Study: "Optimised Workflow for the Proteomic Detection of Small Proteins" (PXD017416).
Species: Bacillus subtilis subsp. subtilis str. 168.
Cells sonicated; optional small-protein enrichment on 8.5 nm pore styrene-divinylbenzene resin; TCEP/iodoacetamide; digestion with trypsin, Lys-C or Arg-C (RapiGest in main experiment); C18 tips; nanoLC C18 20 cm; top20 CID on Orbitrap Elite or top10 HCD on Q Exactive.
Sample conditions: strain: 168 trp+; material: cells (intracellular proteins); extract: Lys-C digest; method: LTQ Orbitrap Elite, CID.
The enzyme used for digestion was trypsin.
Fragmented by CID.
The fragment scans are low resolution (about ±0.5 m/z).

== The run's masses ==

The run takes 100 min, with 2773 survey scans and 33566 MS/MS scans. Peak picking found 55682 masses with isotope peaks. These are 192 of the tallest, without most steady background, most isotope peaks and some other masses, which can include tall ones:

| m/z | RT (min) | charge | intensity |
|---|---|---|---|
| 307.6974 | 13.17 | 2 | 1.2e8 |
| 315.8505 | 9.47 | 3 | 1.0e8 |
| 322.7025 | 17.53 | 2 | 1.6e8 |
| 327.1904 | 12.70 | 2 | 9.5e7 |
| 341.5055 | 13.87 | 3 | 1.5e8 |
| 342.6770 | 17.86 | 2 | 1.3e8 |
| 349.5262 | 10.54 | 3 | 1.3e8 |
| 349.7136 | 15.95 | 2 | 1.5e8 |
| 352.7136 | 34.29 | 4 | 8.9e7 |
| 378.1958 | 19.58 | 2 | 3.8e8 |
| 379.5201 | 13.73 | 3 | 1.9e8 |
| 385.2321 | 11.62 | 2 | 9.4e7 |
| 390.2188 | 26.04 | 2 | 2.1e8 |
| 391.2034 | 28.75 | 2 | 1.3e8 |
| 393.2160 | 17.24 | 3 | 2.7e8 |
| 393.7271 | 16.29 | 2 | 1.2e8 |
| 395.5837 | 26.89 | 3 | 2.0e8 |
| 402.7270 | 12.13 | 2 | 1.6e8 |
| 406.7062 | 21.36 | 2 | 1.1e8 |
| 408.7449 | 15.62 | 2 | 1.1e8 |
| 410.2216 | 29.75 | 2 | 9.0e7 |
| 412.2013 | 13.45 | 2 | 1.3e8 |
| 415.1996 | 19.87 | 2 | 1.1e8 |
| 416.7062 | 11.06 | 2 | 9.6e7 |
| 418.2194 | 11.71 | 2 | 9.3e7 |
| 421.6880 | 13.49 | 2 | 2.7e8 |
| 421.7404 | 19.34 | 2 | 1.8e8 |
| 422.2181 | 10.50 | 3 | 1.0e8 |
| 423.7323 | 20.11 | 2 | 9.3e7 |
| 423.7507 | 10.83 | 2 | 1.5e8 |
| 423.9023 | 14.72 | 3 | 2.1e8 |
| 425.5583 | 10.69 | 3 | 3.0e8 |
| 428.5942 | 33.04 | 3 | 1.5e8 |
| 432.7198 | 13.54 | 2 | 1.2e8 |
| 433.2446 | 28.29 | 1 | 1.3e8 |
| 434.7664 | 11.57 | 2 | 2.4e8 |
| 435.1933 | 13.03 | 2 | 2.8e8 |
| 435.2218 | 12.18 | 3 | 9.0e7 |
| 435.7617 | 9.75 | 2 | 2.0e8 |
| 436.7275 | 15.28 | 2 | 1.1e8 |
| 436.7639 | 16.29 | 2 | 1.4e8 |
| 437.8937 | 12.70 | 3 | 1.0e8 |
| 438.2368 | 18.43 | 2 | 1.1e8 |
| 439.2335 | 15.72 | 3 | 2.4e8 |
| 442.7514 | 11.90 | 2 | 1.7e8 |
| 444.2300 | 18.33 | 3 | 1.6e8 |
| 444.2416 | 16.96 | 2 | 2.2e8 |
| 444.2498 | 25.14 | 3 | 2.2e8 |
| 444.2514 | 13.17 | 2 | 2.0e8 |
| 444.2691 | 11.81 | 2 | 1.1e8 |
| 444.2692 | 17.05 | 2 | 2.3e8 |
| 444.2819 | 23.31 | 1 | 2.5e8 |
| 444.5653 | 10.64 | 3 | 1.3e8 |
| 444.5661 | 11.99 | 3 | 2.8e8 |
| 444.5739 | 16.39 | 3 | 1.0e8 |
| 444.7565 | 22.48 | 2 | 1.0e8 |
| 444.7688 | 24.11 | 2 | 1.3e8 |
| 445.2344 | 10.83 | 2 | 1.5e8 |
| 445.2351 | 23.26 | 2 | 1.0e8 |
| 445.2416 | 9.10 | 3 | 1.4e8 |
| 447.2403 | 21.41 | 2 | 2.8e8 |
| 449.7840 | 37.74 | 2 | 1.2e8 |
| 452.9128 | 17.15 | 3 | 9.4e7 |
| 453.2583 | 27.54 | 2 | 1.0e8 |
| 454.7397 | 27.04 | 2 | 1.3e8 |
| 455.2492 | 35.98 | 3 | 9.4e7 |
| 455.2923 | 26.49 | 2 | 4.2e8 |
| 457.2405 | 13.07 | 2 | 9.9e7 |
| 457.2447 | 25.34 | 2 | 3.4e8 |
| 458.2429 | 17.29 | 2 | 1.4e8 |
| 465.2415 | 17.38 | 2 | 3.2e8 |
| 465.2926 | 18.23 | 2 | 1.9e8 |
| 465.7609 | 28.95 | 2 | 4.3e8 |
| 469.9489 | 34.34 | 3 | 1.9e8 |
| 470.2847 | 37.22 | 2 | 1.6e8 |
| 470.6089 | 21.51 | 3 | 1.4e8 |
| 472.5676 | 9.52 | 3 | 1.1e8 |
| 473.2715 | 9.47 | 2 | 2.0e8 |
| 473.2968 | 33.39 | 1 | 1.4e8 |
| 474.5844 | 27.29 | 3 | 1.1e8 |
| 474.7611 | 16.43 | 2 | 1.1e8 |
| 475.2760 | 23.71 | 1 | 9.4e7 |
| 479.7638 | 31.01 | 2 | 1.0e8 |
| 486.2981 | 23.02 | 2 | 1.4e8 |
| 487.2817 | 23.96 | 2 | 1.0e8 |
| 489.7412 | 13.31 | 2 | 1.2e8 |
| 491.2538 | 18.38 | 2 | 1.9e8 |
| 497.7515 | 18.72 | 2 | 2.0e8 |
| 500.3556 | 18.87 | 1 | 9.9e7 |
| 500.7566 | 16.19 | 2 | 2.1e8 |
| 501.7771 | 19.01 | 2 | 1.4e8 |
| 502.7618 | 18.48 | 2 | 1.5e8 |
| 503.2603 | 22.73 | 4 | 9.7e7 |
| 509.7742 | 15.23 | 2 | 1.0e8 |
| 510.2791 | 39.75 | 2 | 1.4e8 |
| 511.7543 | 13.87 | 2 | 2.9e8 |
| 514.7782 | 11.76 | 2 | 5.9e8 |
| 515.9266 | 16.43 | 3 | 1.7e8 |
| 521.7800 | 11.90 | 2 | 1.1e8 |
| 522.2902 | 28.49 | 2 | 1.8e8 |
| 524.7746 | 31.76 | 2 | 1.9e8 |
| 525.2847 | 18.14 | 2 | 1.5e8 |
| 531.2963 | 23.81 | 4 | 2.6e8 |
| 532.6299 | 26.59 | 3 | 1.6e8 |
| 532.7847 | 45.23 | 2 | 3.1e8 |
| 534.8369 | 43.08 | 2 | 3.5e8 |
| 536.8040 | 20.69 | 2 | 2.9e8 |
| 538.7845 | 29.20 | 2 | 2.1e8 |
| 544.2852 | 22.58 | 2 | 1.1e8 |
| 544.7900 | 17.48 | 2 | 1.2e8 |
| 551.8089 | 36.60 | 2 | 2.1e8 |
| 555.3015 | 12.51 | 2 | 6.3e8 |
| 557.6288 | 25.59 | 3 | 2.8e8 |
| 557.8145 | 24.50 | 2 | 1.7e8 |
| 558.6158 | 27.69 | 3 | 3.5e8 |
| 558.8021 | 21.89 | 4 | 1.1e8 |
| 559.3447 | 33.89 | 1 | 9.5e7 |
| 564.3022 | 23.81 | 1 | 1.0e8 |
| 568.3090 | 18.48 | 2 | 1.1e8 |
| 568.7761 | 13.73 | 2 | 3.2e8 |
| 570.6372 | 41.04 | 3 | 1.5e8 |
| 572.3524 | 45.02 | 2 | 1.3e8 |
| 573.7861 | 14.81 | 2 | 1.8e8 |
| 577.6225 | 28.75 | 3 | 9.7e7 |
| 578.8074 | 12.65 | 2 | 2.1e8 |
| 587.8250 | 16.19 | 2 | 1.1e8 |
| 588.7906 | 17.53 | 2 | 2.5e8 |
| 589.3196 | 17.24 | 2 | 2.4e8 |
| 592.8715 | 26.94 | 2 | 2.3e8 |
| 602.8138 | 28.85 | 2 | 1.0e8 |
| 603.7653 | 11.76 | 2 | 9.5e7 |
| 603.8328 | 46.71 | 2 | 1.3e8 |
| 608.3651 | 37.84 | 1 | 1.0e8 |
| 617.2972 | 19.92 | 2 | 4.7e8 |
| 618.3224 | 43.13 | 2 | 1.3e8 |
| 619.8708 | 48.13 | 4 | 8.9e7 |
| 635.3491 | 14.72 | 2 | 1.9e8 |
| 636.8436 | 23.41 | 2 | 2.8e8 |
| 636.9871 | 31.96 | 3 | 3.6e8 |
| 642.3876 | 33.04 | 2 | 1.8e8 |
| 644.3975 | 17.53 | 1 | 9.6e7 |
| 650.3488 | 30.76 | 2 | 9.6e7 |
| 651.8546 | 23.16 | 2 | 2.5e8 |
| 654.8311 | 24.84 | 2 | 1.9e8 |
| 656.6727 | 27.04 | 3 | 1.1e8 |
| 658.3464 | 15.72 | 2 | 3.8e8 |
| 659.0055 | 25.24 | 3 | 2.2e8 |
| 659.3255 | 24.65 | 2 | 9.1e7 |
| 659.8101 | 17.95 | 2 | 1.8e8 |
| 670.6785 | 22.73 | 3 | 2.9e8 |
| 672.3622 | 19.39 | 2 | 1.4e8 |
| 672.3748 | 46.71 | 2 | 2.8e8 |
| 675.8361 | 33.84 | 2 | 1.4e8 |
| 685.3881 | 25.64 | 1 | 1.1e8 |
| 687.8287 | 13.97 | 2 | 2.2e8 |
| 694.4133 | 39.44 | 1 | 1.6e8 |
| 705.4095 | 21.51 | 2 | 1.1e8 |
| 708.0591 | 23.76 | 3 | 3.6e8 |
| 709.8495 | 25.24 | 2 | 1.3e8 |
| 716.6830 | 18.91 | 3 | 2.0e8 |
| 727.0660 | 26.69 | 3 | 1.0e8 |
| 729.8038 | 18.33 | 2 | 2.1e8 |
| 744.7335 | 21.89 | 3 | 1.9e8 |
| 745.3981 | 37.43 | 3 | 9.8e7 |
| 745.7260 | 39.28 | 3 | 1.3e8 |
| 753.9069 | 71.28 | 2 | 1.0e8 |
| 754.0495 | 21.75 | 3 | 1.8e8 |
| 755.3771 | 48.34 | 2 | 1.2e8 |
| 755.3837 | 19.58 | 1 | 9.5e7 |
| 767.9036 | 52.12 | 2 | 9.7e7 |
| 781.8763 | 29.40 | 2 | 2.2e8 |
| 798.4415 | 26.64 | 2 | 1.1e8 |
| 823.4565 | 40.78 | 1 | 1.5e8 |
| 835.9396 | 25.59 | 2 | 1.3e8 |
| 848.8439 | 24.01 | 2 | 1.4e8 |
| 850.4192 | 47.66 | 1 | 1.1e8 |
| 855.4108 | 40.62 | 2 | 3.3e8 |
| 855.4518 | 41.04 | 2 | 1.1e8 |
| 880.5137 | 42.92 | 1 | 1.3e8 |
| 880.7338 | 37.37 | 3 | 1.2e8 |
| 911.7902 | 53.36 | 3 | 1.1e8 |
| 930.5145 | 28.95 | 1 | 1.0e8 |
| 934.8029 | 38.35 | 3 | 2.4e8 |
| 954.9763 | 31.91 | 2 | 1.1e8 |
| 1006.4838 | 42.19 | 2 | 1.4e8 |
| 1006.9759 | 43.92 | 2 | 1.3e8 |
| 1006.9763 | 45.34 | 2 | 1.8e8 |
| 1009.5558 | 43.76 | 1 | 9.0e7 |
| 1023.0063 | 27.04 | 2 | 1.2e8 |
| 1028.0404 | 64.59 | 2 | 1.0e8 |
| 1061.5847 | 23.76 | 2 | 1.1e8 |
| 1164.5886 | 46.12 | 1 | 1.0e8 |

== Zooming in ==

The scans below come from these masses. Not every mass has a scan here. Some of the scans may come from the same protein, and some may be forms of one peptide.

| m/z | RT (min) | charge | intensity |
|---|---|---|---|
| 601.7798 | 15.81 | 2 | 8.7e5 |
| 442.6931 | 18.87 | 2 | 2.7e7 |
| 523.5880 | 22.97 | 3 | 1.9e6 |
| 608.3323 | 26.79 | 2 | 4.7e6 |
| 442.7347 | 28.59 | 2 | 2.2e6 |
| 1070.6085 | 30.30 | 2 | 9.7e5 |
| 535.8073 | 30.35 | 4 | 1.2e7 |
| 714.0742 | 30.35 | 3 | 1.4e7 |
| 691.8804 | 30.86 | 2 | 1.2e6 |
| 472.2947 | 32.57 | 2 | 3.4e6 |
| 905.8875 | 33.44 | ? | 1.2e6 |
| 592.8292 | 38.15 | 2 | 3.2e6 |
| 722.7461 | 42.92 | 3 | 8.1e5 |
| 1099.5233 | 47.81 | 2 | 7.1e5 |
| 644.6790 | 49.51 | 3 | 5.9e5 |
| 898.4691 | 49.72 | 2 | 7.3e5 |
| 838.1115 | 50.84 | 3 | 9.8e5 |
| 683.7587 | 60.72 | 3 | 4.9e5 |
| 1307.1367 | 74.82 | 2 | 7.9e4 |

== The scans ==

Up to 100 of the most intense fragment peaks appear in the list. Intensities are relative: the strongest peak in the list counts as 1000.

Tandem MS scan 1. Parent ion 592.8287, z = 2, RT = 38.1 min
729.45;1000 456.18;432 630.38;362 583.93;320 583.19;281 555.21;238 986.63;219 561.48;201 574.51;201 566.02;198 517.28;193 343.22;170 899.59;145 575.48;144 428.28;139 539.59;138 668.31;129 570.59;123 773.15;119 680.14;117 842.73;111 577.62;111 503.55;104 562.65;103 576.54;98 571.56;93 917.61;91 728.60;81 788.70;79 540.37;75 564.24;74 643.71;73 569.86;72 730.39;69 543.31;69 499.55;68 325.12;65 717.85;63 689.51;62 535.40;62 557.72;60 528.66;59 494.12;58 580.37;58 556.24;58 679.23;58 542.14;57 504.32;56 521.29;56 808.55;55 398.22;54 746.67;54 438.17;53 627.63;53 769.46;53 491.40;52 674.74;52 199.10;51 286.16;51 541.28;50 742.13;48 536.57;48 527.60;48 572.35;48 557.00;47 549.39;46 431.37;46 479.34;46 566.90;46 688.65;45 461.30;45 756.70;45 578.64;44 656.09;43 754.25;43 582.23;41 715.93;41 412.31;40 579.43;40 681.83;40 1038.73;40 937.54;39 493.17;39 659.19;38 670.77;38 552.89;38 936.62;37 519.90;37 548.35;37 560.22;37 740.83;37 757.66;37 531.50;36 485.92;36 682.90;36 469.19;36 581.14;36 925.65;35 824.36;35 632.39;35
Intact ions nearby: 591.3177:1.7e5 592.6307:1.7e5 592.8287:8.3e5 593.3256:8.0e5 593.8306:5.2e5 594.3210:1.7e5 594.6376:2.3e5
Labelled peaks: 517.28 -> y(5); 630.38 -> y(6); 729.45 -> y(7); 899.59 -> y(9); 986.63 -> y(10); 199.10 -> b(2); 286.16 -> b(3); 343.22 -> b(4); 456.18 -> b(5); 555.21 -> b(6); 668.31 -> b(7); 325.12 -> b(4)-H2O; 428.28 -> a(5); 583.93 -> precursor-H2O++; 556.24 -> b(6) 13C; 730.39 -> y(7) 13C
Rank 1: (+26)-TASGIVLPDSAK - 90%

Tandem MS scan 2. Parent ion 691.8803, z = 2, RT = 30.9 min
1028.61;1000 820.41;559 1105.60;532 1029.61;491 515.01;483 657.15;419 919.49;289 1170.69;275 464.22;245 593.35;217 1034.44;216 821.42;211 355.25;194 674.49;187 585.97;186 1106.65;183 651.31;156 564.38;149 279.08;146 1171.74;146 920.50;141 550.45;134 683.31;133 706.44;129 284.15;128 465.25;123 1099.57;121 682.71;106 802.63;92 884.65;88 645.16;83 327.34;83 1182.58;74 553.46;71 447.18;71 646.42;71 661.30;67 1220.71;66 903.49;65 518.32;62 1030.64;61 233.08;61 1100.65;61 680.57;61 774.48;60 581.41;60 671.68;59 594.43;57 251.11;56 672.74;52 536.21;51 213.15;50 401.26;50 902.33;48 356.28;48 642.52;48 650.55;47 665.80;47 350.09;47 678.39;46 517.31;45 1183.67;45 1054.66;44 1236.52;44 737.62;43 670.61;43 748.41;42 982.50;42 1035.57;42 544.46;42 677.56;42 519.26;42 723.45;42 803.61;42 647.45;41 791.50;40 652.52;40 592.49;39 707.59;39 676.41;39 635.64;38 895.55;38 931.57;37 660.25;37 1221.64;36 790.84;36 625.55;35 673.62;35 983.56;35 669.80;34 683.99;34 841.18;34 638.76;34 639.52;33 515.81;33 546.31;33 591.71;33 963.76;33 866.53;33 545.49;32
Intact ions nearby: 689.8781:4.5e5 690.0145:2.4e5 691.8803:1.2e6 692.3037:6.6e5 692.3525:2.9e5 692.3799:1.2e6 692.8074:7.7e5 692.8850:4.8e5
Labelled peaks: 517.31 -> y(4); 646.42 -> y(5); 802.63 -> y(7); 931.57 -> y(8); 1028.61 -> y(9); 515.01 -> y(9)++; 1099.57 -> y(10); 550.45 -> y(10)++; 1170.69 -> y(11); 585.97 -> y(11)++; 213.15 -> b(2); 284.15 -> b(3); 355.25 -> b(4); 581.41 -> b(6); 866.53 -> b(9); 327.34 -> a(4); 682.71 -> precursor-H2O++; 356.28 -> b(4) 13C; 803.61 -> y(7) 13C; 1029.61 -> y(9) 13C; 1100.65 -> y(10) 13C; 1171.74 -> y(11) 13C
Rank 1: LVAAPEGVEELQK - 99%

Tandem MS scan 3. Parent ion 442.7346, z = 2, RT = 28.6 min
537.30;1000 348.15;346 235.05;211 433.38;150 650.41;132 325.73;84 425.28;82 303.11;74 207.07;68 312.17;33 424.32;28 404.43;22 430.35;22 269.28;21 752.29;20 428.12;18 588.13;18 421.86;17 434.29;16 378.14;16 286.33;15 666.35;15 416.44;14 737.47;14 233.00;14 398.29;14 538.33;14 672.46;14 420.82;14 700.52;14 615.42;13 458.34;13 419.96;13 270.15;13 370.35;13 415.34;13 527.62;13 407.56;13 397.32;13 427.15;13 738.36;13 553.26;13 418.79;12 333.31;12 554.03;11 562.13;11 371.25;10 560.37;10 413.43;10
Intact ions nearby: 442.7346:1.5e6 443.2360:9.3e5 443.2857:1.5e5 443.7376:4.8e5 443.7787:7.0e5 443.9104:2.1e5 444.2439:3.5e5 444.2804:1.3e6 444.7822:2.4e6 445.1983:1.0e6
Labelled peaks: 303.11 -> y(2); 650.41 -> y(5); 325.73 -> y(5)++; 235.05 -> b(2); 207.07 -> a(2)
Rank 1: AYAEFRK - 25%

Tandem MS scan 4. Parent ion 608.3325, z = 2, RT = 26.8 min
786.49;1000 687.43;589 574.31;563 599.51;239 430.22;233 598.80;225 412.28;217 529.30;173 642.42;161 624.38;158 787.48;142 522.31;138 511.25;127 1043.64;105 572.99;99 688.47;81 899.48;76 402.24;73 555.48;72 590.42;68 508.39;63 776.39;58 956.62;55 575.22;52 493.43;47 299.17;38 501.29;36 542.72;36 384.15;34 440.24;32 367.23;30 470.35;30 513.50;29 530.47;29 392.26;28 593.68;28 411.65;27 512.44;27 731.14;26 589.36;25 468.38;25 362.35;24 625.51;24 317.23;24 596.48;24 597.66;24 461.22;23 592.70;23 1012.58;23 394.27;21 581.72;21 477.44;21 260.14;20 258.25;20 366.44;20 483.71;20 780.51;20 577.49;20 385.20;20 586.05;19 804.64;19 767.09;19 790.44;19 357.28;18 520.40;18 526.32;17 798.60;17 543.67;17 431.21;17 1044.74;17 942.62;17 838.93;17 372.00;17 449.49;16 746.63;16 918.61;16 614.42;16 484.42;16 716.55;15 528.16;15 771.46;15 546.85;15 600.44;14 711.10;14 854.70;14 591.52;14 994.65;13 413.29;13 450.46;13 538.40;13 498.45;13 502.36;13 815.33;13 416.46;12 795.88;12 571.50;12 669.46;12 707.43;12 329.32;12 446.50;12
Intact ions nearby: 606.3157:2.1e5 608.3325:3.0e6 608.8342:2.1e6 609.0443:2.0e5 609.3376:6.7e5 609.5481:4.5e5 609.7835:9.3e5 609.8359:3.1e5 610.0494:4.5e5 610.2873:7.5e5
Labelled peaks: none
Rank 1: unknown

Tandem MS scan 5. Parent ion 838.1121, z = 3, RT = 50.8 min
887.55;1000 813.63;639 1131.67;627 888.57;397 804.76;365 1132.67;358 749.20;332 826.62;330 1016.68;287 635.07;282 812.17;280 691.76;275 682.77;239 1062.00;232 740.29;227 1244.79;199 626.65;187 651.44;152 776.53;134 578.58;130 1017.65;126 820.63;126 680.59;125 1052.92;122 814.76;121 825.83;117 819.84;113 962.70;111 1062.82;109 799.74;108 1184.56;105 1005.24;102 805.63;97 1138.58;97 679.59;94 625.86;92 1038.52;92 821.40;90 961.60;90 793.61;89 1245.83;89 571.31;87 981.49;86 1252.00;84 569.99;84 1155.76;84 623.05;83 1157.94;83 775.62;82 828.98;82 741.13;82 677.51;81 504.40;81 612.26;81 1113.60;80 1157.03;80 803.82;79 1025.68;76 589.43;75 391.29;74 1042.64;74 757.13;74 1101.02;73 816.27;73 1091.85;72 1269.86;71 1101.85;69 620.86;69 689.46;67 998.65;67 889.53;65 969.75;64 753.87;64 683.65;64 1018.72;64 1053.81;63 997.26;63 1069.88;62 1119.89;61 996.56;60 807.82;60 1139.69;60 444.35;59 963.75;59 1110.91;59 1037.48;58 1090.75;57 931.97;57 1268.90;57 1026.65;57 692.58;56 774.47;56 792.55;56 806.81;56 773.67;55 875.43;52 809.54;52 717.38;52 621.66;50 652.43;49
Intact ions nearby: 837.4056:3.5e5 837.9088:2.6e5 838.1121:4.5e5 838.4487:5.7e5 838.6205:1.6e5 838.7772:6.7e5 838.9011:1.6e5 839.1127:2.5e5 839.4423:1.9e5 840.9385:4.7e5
Labelled peaks: 391.29 -> y(3); 504.40 -> y(4); 689.46 -> y(6); 887.55 -> y(8); 444.35 -> y(8)++; 1016.68 -> y(9); 1131.67 -> y(10); 1244.79 -> y(11); 623.05 -> y(11)++; 679.59 -> y(12)++; 792.55 -> y(14)++; 962.70 -> y(17)++; 589.43 -> b(5); 1042.64 -> b(9); 1155.76 -> b(10); 578.58 -> b(10)++; 1268.90 -> b(11); 635.07 -> b(11)++; 691.76 -> b(12)++; 749.20 -> b(13)++; 813.63 -> b(14)++; 969.75 -> b(17)++; 1005.24 -> b(18)++; 1062.00 -> b(19)++; 998.65 -> y(9)-H2O; 1025.68 -> b(9)-NH3; 682.77 -> b(12)-H2O++; 740.29 -> b(13)-H2O++; 804.76 -> b(14)-H2O++; 1052.92 -> b(19)-H2O++; 888.57 -> y(8) 13C; 1017.65 -> y(9) 13C; 1026.65 -> b(9)-NH3 13C; 1132.67 -> y(10) 13C; 1245.83 -> y(11) 13C
Rank 1: QAIFEKPDILLLDEPTNAIDEK - 99%

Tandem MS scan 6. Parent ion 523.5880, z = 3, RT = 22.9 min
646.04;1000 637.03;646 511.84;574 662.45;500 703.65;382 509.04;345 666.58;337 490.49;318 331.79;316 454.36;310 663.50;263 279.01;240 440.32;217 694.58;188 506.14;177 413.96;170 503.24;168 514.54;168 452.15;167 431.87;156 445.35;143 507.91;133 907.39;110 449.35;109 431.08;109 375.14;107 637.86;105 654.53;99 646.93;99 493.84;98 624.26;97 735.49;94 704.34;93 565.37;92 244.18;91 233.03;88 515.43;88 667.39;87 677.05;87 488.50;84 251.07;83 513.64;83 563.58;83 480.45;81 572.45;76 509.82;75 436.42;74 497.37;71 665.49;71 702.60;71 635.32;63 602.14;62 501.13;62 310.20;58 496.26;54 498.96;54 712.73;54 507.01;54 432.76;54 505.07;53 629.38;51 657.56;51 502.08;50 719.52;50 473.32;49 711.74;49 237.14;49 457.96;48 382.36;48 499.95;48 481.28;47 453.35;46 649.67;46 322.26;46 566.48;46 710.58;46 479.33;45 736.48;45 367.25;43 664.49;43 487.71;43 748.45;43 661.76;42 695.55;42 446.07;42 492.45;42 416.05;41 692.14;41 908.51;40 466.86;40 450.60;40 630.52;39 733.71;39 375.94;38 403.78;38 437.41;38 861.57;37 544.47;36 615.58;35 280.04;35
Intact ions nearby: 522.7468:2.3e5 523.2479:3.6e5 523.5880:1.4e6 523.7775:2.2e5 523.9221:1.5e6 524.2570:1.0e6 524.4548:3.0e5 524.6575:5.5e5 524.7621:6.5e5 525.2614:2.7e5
Labelled peaks: 244.18 -> y(2); 452.15 -> y(4); 565.37 -> y(5); 662.45 -> y(6); 331.79 -> y(6)++; 507.91 -> y(9)++; 646.04 -> y(11)++; 703.65 -> y(12)++; 279.01 -> b(2); 907.39 -> b(7); 454.36 -> b(7)++; 445.35 -> b(7)-H2O++; 493.84 -> b(8)-H2O++; 251.07 -> a(2); 453.35 -> y(4) 13C; 566.48 -> y(5) 13C; 908.51 -> b(7) 13C
Rank 1: YDFEHNTPLAHPK - 99%

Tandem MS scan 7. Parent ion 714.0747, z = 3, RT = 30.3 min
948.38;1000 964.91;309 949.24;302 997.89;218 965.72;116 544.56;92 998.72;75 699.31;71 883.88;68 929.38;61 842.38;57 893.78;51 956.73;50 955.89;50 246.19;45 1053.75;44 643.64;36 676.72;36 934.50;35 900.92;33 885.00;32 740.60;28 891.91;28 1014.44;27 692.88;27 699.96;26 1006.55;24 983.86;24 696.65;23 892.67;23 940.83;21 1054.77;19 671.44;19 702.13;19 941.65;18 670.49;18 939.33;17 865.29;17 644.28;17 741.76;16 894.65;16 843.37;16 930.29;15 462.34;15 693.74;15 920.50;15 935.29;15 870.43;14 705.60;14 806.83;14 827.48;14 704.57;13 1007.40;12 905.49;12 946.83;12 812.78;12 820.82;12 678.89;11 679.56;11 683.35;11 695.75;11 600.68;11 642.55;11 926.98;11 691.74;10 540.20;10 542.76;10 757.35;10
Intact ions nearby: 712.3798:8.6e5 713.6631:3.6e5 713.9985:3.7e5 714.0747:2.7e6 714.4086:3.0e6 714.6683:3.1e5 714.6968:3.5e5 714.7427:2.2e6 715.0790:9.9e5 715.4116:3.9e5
Labelled peaks: 246.19 -> y(2); 544.56 -> y(10)++; 893.78 -> y(17)++; 964.91 -> y(19)++; 1053.75 -> b(11); 948.38 -> b(19)++; 997.89 -> b(20)++; 1054.77 -> b(11) 13C
Rank 1: IVAAGSGRVLESGERVALEVK - 99%

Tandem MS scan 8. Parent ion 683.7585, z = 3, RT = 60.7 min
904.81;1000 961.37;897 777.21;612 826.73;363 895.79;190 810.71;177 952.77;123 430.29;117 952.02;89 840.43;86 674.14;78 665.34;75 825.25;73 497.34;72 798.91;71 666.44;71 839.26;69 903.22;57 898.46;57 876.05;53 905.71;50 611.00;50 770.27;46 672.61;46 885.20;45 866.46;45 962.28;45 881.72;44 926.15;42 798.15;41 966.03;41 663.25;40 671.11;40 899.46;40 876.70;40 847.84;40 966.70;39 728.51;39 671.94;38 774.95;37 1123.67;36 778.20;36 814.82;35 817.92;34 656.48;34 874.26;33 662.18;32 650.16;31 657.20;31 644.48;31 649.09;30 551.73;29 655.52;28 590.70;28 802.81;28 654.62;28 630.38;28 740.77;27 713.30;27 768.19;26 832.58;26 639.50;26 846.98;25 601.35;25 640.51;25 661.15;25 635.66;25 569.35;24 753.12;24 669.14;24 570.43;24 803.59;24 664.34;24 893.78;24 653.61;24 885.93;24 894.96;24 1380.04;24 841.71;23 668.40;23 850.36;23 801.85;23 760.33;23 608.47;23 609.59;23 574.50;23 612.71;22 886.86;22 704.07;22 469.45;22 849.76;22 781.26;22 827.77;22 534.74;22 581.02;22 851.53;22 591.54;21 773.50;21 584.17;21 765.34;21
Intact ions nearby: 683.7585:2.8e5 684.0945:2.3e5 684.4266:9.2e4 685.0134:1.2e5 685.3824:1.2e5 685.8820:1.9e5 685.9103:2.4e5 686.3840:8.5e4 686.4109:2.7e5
Labelled peaks: 430.29 -> y(4); 644.48 -> y(6); 832.58 -> y(8); 777.21 -> y(15)++; 826.73 -> y(16)++; 904.81 -> y(18)++; 961.37 -> y(19)++; 497.34 -> b(5); 810.71 -> b(16)++; 895.79 -> b(18)++ or y(18)-H2O++; 952.02 -> b(19)++ or y(19)-H2O++
Rank 1: KLGVVPILRAGLGMVDGILK - 99%

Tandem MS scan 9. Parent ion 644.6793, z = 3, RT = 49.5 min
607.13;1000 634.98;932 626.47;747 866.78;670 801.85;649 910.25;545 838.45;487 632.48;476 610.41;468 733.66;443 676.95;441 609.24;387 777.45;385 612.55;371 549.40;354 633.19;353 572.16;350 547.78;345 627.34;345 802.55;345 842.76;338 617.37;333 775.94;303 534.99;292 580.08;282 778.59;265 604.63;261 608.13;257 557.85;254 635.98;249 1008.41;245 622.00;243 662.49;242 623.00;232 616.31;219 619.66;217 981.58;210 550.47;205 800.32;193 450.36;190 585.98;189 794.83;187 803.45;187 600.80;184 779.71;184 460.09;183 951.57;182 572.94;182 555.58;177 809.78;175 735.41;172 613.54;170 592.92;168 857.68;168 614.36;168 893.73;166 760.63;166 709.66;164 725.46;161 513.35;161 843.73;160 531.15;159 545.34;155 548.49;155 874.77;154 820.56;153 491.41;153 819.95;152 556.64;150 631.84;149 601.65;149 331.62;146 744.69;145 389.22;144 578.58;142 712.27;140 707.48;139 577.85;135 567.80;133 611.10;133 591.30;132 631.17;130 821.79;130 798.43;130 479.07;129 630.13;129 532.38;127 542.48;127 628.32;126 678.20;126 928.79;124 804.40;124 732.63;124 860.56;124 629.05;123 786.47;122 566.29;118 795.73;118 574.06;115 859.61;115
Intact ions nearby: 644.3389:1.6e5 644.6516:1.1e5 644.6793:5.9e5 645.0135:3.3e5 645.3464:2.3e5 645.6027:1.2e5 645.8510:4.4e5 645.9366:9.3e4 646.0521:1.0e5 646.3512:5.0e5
Labelled peaks: 450.36 -> y(3); 549.40 -> y(4); 662.49 -> y(5); 777.45 -> y(6); 981.58 -> y(8); 491.41 -> y(8)++; 547.78 -> y(9)++; 612.55 -> y(10)++; 676.95 -> y(11)++; 733.66 -> y(12)++; 801.85 -> y(13)++; 866.78 -> y(14)++; 910.25 -> y(15)++; 607.13 -> y(15)+++; 838.45 -> b(7); 951.57 -> b(8); 1008.41 -> b(9); 578.58 -> b(10)++; 819.95 -> b(14)++; 893.73 -> b(15)++
Rank 1: LSEHLEELGFDLVRFK - 99%

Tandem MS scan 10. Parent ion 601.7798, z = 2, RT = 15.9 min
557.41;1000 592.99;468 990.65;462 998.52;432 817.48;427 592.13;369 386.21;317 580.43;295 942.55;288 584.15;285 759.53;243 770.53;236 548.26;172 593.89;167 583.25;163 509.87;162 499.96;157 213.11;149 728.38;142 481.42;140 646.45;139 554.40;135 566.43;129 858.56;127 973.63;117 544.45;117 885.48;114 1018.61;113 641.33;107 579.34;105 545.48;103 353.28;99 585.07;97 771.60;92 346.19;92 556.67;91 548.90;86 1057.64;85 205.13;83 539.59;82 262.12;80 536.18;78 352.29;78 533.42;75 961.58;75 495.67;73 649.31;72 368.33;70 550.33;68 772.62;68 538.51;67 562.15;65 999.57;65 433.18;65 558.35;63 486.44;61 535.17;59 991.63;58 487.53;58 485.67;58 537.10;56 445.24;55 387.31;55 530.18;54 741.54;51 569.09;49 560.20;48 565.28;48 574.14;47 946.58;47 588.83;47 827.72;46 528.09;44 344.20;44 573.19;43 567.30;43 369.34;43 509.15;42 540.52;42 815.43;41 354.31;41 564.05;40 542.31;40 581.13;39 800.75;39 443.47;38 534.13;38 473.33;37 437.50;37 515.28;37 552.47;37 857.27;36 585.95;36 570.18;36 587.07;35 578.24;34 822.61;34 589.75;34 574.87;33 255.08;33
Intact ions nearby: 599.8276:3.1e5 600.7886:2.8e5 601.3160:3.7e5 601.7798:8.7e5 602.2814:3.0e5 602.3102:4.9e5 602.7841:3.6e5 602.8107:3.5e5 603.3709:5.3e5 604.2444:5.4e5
Labelled peaks: 205.13 -> y(2); 649.31 -> y(6); 817.48 -> y(8); 946.58 -> y(9); 386.21 -> b(3); 554.40 -> b(5); 641.33 -> b(6); 770.53 -> b(7); 885.48 -> b(8); 998.52 -> b(9); 499.96 -> b(9)++; 557.41 -> b(10)++; 368.33 -> b(3)-H2O; 592.99 -> precursor-H2O++; 387.31 -> b(3) 13C; 771.60 -> b(7) 13C; 999.57 -> b(9) 13C
Rank 1: KQEPASEDLDA - 99%

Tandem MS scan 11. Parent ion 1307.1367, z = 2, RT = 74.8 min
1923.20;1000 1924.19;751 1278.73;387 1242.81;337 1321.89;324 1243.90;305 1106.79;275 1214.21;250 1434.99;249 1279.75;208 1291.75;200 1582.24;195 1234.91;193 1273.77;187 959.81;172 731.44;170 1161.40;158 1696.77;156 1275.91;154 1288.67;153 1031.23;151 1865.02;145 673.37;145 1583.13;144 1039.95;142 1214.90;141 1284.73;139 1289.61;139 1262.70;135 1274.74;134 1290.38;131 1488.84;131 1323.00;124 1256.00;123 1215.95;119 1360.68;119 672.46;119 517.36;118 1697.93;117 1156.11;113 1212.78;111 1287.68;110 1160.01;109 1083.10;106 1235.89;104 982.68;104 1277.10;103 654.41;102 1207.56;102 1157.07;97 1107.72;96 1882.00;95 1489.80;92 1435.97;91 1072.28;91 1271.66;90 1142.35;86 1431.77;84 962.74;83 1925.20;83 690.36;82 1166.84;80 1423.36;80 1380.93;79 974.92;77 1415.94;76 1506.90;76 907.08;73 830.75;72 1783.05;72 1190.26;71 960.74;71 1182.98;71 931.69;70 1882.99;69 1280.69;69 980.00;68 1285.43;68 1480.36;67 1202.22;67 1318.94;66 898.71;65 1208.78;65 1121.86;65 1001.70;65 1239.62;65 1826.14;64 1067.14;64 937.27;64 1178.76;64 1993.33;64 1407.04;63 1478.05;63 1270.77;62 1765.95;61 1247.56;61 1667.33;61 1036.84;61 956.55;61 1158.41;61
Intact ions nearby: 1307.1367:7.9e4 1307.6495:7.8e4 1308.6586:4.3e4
Labelled peaks: 517.36 -> y(5); 830.75 -> y(8); 959.81 -> y(9); 1106.79 -> y(10); 1234.91 -> y(11); 1321.89 -> y(12); 1434.99 -> y(13); 1826.14 -> y(16); 1923.20 -> y(17); 690.36 -> b(8); 1178.76 -> b(12); 1291.75 -> b(13); 1506.90 -> b(15); 1783.05 -> b(17); 1882.00 -> b(18); 672.46 -> b(8)-H2O; 673.37 -> b(8)-NH3; 1273.77 -> b(13)-H2O; 1360.68 -> b(14)-H2O; 1488.84 -> b(15)-H2O; 1765.95 -> b(17)-NH3; 1865.02 -> b(18)-NH3; 960.74 -> y(9) 13C; 1107.72 -> y(10) 13C; 1235.89 -> y(11) 13C; 1274.74 -> b(13)-H2O 13C; 1323.00 -> y(12) 13C; 1435.97 -> y(13) 13C; 1882.99 -> b(18) 13C; 1924.19 -> y(17) 13C
Rank 1: AN(deam)GGSNTSPEDFLSQFEVTLLTVGK at M+1 - 45%; else AN(deam)GGSNTSPEDFLSQ(deam)FEVTLLTVGK - 35%
The extra dalton could be deamidation or an isotope peak.

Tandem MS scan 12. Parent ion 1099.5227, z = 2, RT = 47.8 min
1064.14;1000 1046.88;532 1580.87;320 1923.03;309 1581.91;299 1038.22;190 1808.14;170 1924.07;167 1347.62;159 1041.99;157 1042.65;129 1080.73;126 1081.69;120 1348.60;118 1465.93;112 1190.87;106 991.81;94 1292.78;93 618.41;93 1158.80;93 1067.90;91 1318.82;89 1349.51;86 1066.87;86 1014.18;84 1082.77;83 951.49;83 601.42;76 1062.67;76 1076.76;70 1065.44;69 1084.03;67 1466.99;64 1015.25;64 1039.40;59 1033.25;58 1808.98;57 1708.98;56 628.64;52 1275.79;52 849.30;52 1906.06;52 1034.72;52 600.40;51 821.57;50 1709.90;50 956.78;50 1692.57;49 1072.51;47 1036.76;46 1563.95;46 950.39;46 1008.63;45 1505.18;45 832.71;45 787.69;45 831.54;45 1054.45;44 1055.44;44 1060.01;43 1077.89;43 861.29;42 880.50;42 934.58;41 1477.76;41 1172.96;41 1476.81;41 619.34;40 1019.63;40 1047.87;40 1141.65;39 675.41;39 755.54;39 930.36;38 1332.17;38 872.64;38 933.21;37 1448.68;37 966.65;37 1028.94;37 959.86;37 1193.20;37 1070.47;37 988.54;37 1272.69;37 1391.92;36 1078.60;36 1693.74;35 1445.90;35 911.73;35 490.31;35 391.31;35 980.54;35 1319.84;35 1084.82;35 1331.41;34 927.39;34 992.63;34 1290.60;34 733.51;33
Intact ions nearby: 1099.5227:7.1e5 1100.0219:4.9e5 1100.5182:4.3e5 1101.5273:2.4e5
Labelled peaks: 391.31 -> y(3); 490.31 -> y(4); 618.41 -> y(5); 733.51 -> y(6); 880.50 -> y(7); 1008.63 -> y(8); 1292.78 -> y(10); 1391.92 -> y(11); 934.58 -> y(15)++; 991.81 -> y(16)++; 1041.99 -> y(17)++; 1062.67 -> b(9); 1190.87 -> b(10); 1318.82 -> b(11); 1465.93 -> b(12); 1580.87 -> b(13); 1708.98 -> b(14); 1808.14 -> b(15); 1923.03 -> b(16); 600.40 -> y(5)-H2O; 601.42 -> y(5)-NH3; 1275.79 -> y(10)-NH3; 1563.95 -> b(13)-NH3; 1906.06 -> b(16)-NH3; 1034.72 -> a(9); 619.34 -> y(5) 13C; 1319.84 -> b(11) 13C; 1466.99 -> b(12) 13C; 1581.91 -> b(13) 13C; 1709.90 -> b(14) 13C; 1808.98 -> b(15) 13C; 1924.07 -> b(16) 13C
Rank 1: DTNFSELVRQQFDQVDEK - 99%

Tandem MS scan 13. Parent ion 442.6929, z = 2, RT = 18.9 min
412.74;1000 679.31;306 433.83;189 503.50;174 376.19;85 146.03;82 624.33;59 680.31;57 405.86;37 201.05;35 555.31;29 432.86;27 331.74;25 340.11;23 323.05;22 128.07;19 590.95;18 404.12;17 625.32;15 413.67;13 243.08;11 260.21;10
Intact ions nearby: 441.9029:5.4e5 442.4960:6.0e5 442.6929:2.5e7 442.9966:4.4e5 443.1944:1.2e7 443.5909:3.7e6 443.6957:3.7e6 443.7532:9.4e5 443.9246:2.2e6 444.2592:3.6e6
Labelled peaks: none
Rank 1: no reliable match

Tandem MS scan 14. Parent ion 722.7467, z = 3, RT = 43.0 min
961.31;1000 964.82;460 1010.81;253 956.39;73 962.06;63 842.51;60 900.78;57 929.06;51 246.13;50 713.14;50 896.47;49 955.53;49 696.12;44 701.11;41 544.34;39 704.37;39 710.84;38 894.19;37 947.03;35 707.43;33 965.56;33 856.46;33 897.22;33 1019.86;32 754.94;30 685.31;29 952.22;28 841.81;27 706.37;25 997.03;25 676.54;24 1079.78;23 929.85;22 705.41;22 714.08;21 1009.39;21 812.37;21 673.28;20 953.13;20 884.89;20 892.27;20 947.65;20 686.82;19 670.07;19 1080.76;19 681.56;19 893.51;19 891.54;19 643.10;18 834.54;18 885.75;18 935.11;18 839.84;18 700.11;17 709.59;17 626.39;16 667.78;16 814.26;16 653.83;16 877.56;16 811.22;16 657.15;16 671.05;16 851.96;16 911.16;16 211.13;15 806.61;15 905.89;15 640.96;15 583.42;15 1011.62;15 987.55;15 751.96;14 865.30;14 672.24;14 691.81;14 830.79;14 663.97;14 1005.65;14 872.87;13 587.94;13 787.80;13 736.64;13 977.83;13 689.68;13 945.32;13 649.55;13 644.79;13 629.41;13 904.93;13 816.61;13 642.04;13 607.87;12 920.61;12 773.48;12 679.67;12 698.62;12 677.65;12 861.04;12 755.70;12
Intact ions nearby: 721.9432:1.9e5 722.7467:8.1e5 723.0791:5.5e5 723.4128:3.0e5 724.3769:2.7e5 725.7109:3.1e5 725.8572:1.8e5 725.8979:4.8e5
Compared with scan 7, this peptide measures about 26.02 Da heavier. Recurring here: scan 7's y(2), y(10)++ and y(19)++. Moved by the same mass, divided by the ion's charge: scan 7's b(11) to 1079.78, b(19)++ to 961.31, b(20)++ to 1010.81.
Labelled peaks: 246.13 -> y(2); 544.34 -> y(10)++; 929.06 -> y(18)++; 964.82 -> y(19)++; 1079.78 -> b(11); 754.94 -> b(15)++; 896.47 -> b(18)++; 961.31 -> b(19)++; 1010.81 -> b(20)++; 1080.76 -> b(11) 13C
Rank 1: (+26)-IVAAGSGRVLESGERVALEVK - 80%

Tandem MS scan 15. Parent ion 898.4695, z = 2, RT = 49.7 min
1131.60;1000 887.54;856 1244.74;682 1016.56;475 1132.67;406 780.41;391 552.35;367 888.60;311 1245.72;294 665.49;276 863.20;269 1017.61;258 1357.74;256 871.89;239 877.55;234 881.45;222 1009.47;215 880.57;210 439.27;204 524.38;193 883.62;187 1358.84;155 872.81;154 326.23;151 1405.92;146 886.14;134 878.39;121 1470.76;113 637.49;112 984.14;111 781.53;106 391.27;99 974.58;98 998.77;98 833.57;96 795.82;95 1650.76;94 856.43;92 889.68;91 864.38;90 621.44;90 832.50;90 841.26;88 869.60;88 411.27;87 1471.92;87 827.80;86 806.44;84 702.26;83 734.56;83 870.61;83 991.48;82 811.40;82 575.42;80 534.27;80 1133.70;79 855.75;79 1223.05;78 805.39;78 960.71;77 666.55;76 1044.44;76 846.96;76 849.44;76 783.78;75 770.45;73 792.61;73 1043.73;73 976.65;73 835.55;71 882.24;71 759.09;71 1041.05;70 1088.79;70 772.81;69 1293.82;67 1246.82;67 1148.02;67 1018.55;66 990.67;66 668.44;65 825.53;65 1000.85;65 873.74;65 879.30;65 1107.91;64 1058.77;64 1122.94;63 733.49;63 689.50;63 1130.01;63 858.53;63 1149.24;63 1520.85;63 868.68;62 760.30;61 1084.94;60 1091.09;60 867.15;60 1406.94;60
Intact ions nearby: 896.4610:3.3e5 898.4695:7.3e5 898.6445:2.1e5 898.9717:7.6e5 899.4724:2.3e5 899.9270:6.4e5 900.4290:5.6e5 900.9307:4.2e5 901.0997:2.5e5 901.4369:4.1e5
Relative to scan 5, the neutral mass is about 716.39 Da lighter. Recurring here: that scan's y(3), y(6), y(8), y(9), y(10), y(11) and y(14)++. Shifted by that mass: scan 5's b(9) to 326.23 (b(3) here), b(10) to 439.27 (b(4) here), b(11) to 552.35 (b(5) here).
Labelled peaks: 391.27 -> y(3); 575.42 -> y(5); 689.50 -> y(6); 887.54 -> y(8); 1016.56 -> y(9); 1131.60 -> y(10); 1244.74 -> y(11); 1357.74 -> y(12); 1470.76 -> y(13); 792.61 -> y(14)++; 326.23 -> b(3); 439.27 -> b(4); 552.35 -> b(5); 665.49 -> b(6); 780.41 -> b(7); 1405.92 -> b(13); 1520.85 -> b(14); 869.60 -> y(8)-H2O; 411.27 -> a(4); 524.38 -> a(5); 637.49 -> a(6); 666.55 -> b(6) 13C; 781.53 -> b(7) 13C; 888.60 -> y(8) 13C; 1017.61 -> y(9) 13C; 1132.67 -> y(10) 13C; 1245.72 -> y(11) 13C; 1358.84 -> y(12) 13C; 1406.94 -> b(13) 13C; 1471.92 -> y(13) 13C
Rank 1: PDILLLDEPTNAIDEK - 99%

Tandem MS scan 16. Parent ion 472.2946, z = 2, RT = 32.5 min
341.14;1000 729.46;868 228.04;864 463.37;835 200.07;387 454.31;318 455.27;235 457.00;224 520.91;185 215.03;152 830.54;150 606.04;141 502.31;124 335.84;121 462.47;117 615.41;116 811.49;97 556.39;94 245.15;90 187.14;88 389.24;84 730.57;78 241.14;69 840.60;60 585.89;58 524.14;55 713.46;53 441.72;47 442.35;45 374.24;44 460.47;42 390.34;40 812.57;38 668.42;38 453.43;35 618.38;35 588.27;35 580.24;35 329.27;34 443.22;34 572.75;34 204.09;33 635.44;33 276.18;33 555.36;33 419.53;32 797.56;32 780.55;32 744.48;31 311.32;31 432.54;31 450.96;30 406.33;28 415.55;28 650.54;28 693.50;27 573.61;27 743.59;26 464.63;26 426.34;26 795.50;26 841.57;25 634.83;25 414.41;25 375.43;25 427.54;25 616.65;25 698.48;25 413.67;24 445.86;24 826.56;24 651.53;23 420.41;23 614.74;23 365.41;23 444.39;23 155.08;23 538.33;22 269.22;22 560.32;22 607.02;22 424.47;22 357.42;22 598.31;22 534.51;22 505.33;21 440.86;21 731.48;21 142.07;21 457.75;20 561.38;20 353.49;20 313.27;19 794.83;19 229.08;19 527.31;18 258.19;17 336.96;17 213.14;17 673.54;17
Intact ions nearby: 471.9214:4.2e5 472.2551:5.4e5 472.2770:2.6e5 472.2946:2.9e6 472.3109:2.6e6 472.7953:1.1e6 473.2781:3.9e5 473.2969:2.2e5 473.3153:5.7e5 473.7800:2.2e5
Labelled peaks: 276.18 -> y(2); 389.24 -> y(3); 502.31 -> y(4); 615.41 -> y(5); 729.46 -> y(6); 830.54 -> y(7); 215.03 -> b(2); 329.27 -> b(3); 442.35 -> b(4); 555.36 -> b(5); 668.42 -> b(6); 797.56 -> b(7); 258.19 -> y(2)-H2O; 538.33 -> b(5)-NH3; 187.14 -> a(2); 463.37 -> precursor-H2O++; 730.57 -> y(6) 13C
Rank 1: LTNLLLEK - 99%

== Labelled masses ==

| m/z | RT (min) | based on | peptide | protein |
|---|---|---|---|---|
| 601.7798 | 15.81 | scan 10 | KQEPASEDLDA | mecA |
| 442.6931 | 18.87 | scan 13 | no label | - |
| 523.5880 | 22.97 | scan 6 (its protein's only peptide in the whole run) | YDFEHNTPLAHPK | yjcM (rests on one peptide) |
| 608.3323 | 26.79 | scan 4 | no label | - |
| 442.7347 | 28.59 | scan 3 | AYAEFRK (only a guess) | - |
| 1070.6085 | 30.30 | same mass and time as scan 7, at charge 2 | IVAAGSGRVLESGERVALEVK | groES |
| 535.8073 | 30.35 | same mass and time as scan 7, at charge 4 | IVAAGSGRVLESGERVALEVK | groES |
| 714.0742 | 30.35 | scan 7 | IVAAGSGRVLESGERVALEVK | groES |
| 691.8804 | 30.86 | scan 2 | LVAAPEGVEELQK | upp |
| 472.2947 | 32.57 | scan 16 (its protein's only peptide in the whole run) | LTNLLLEK | yfhJ (rests on one peptide) |
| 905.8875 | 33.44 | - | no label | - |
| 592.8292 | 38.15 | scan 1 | (+26)-TASGIVLPDSAK | groES |
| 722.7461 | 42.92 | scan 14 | (+26)-IVAAGSGRVLESGERVALEVK (uncertain) | groES, if the peptide is right |
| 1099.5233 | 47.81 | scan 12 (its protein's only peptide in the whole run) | DTNFSELVRQQFDQVDEK | flhP (rests on one peptide) |
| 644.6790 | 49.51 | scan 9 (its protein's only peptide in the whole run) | LSEHLEELGFDLVRFK | mnmG (rests on one peptide) |
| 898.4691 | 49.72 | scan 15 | PDILLLDEPTNAIDEK | yybJ |
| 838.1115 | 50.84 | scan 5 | QAIFEKPDILLLDEPTNAIDEK | yybJ |
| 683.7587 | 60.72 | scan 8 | KLGVVPILRAGLGMVDGILK | upp |
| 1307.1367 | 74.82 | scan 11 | AN(deam)GGSNTSPEDFLSQFEVTLLTVGK at M+1 (uncertain) | tasA |

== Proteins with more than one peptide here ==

- Scans 1 and 7: 2 peptides of Co-chaperonin GroES (groES, P28599). These scans cover residues 20-31 and 39-59 of its 94 residues. Scan 14 may belong here too.
- Scans 2 and 8: 2 peptides of Uracil phosphoribosyltransferase (upp, P39149). These scans cover residues 71-90 and 160-172 of its 209 residues.
- Scans 5 and 15: 2 peptides of Uncharacterized ABC transporter ATP-binding protein YybJ (yybJ, P37494). These scans cover residues 141-162 of its 218 residues.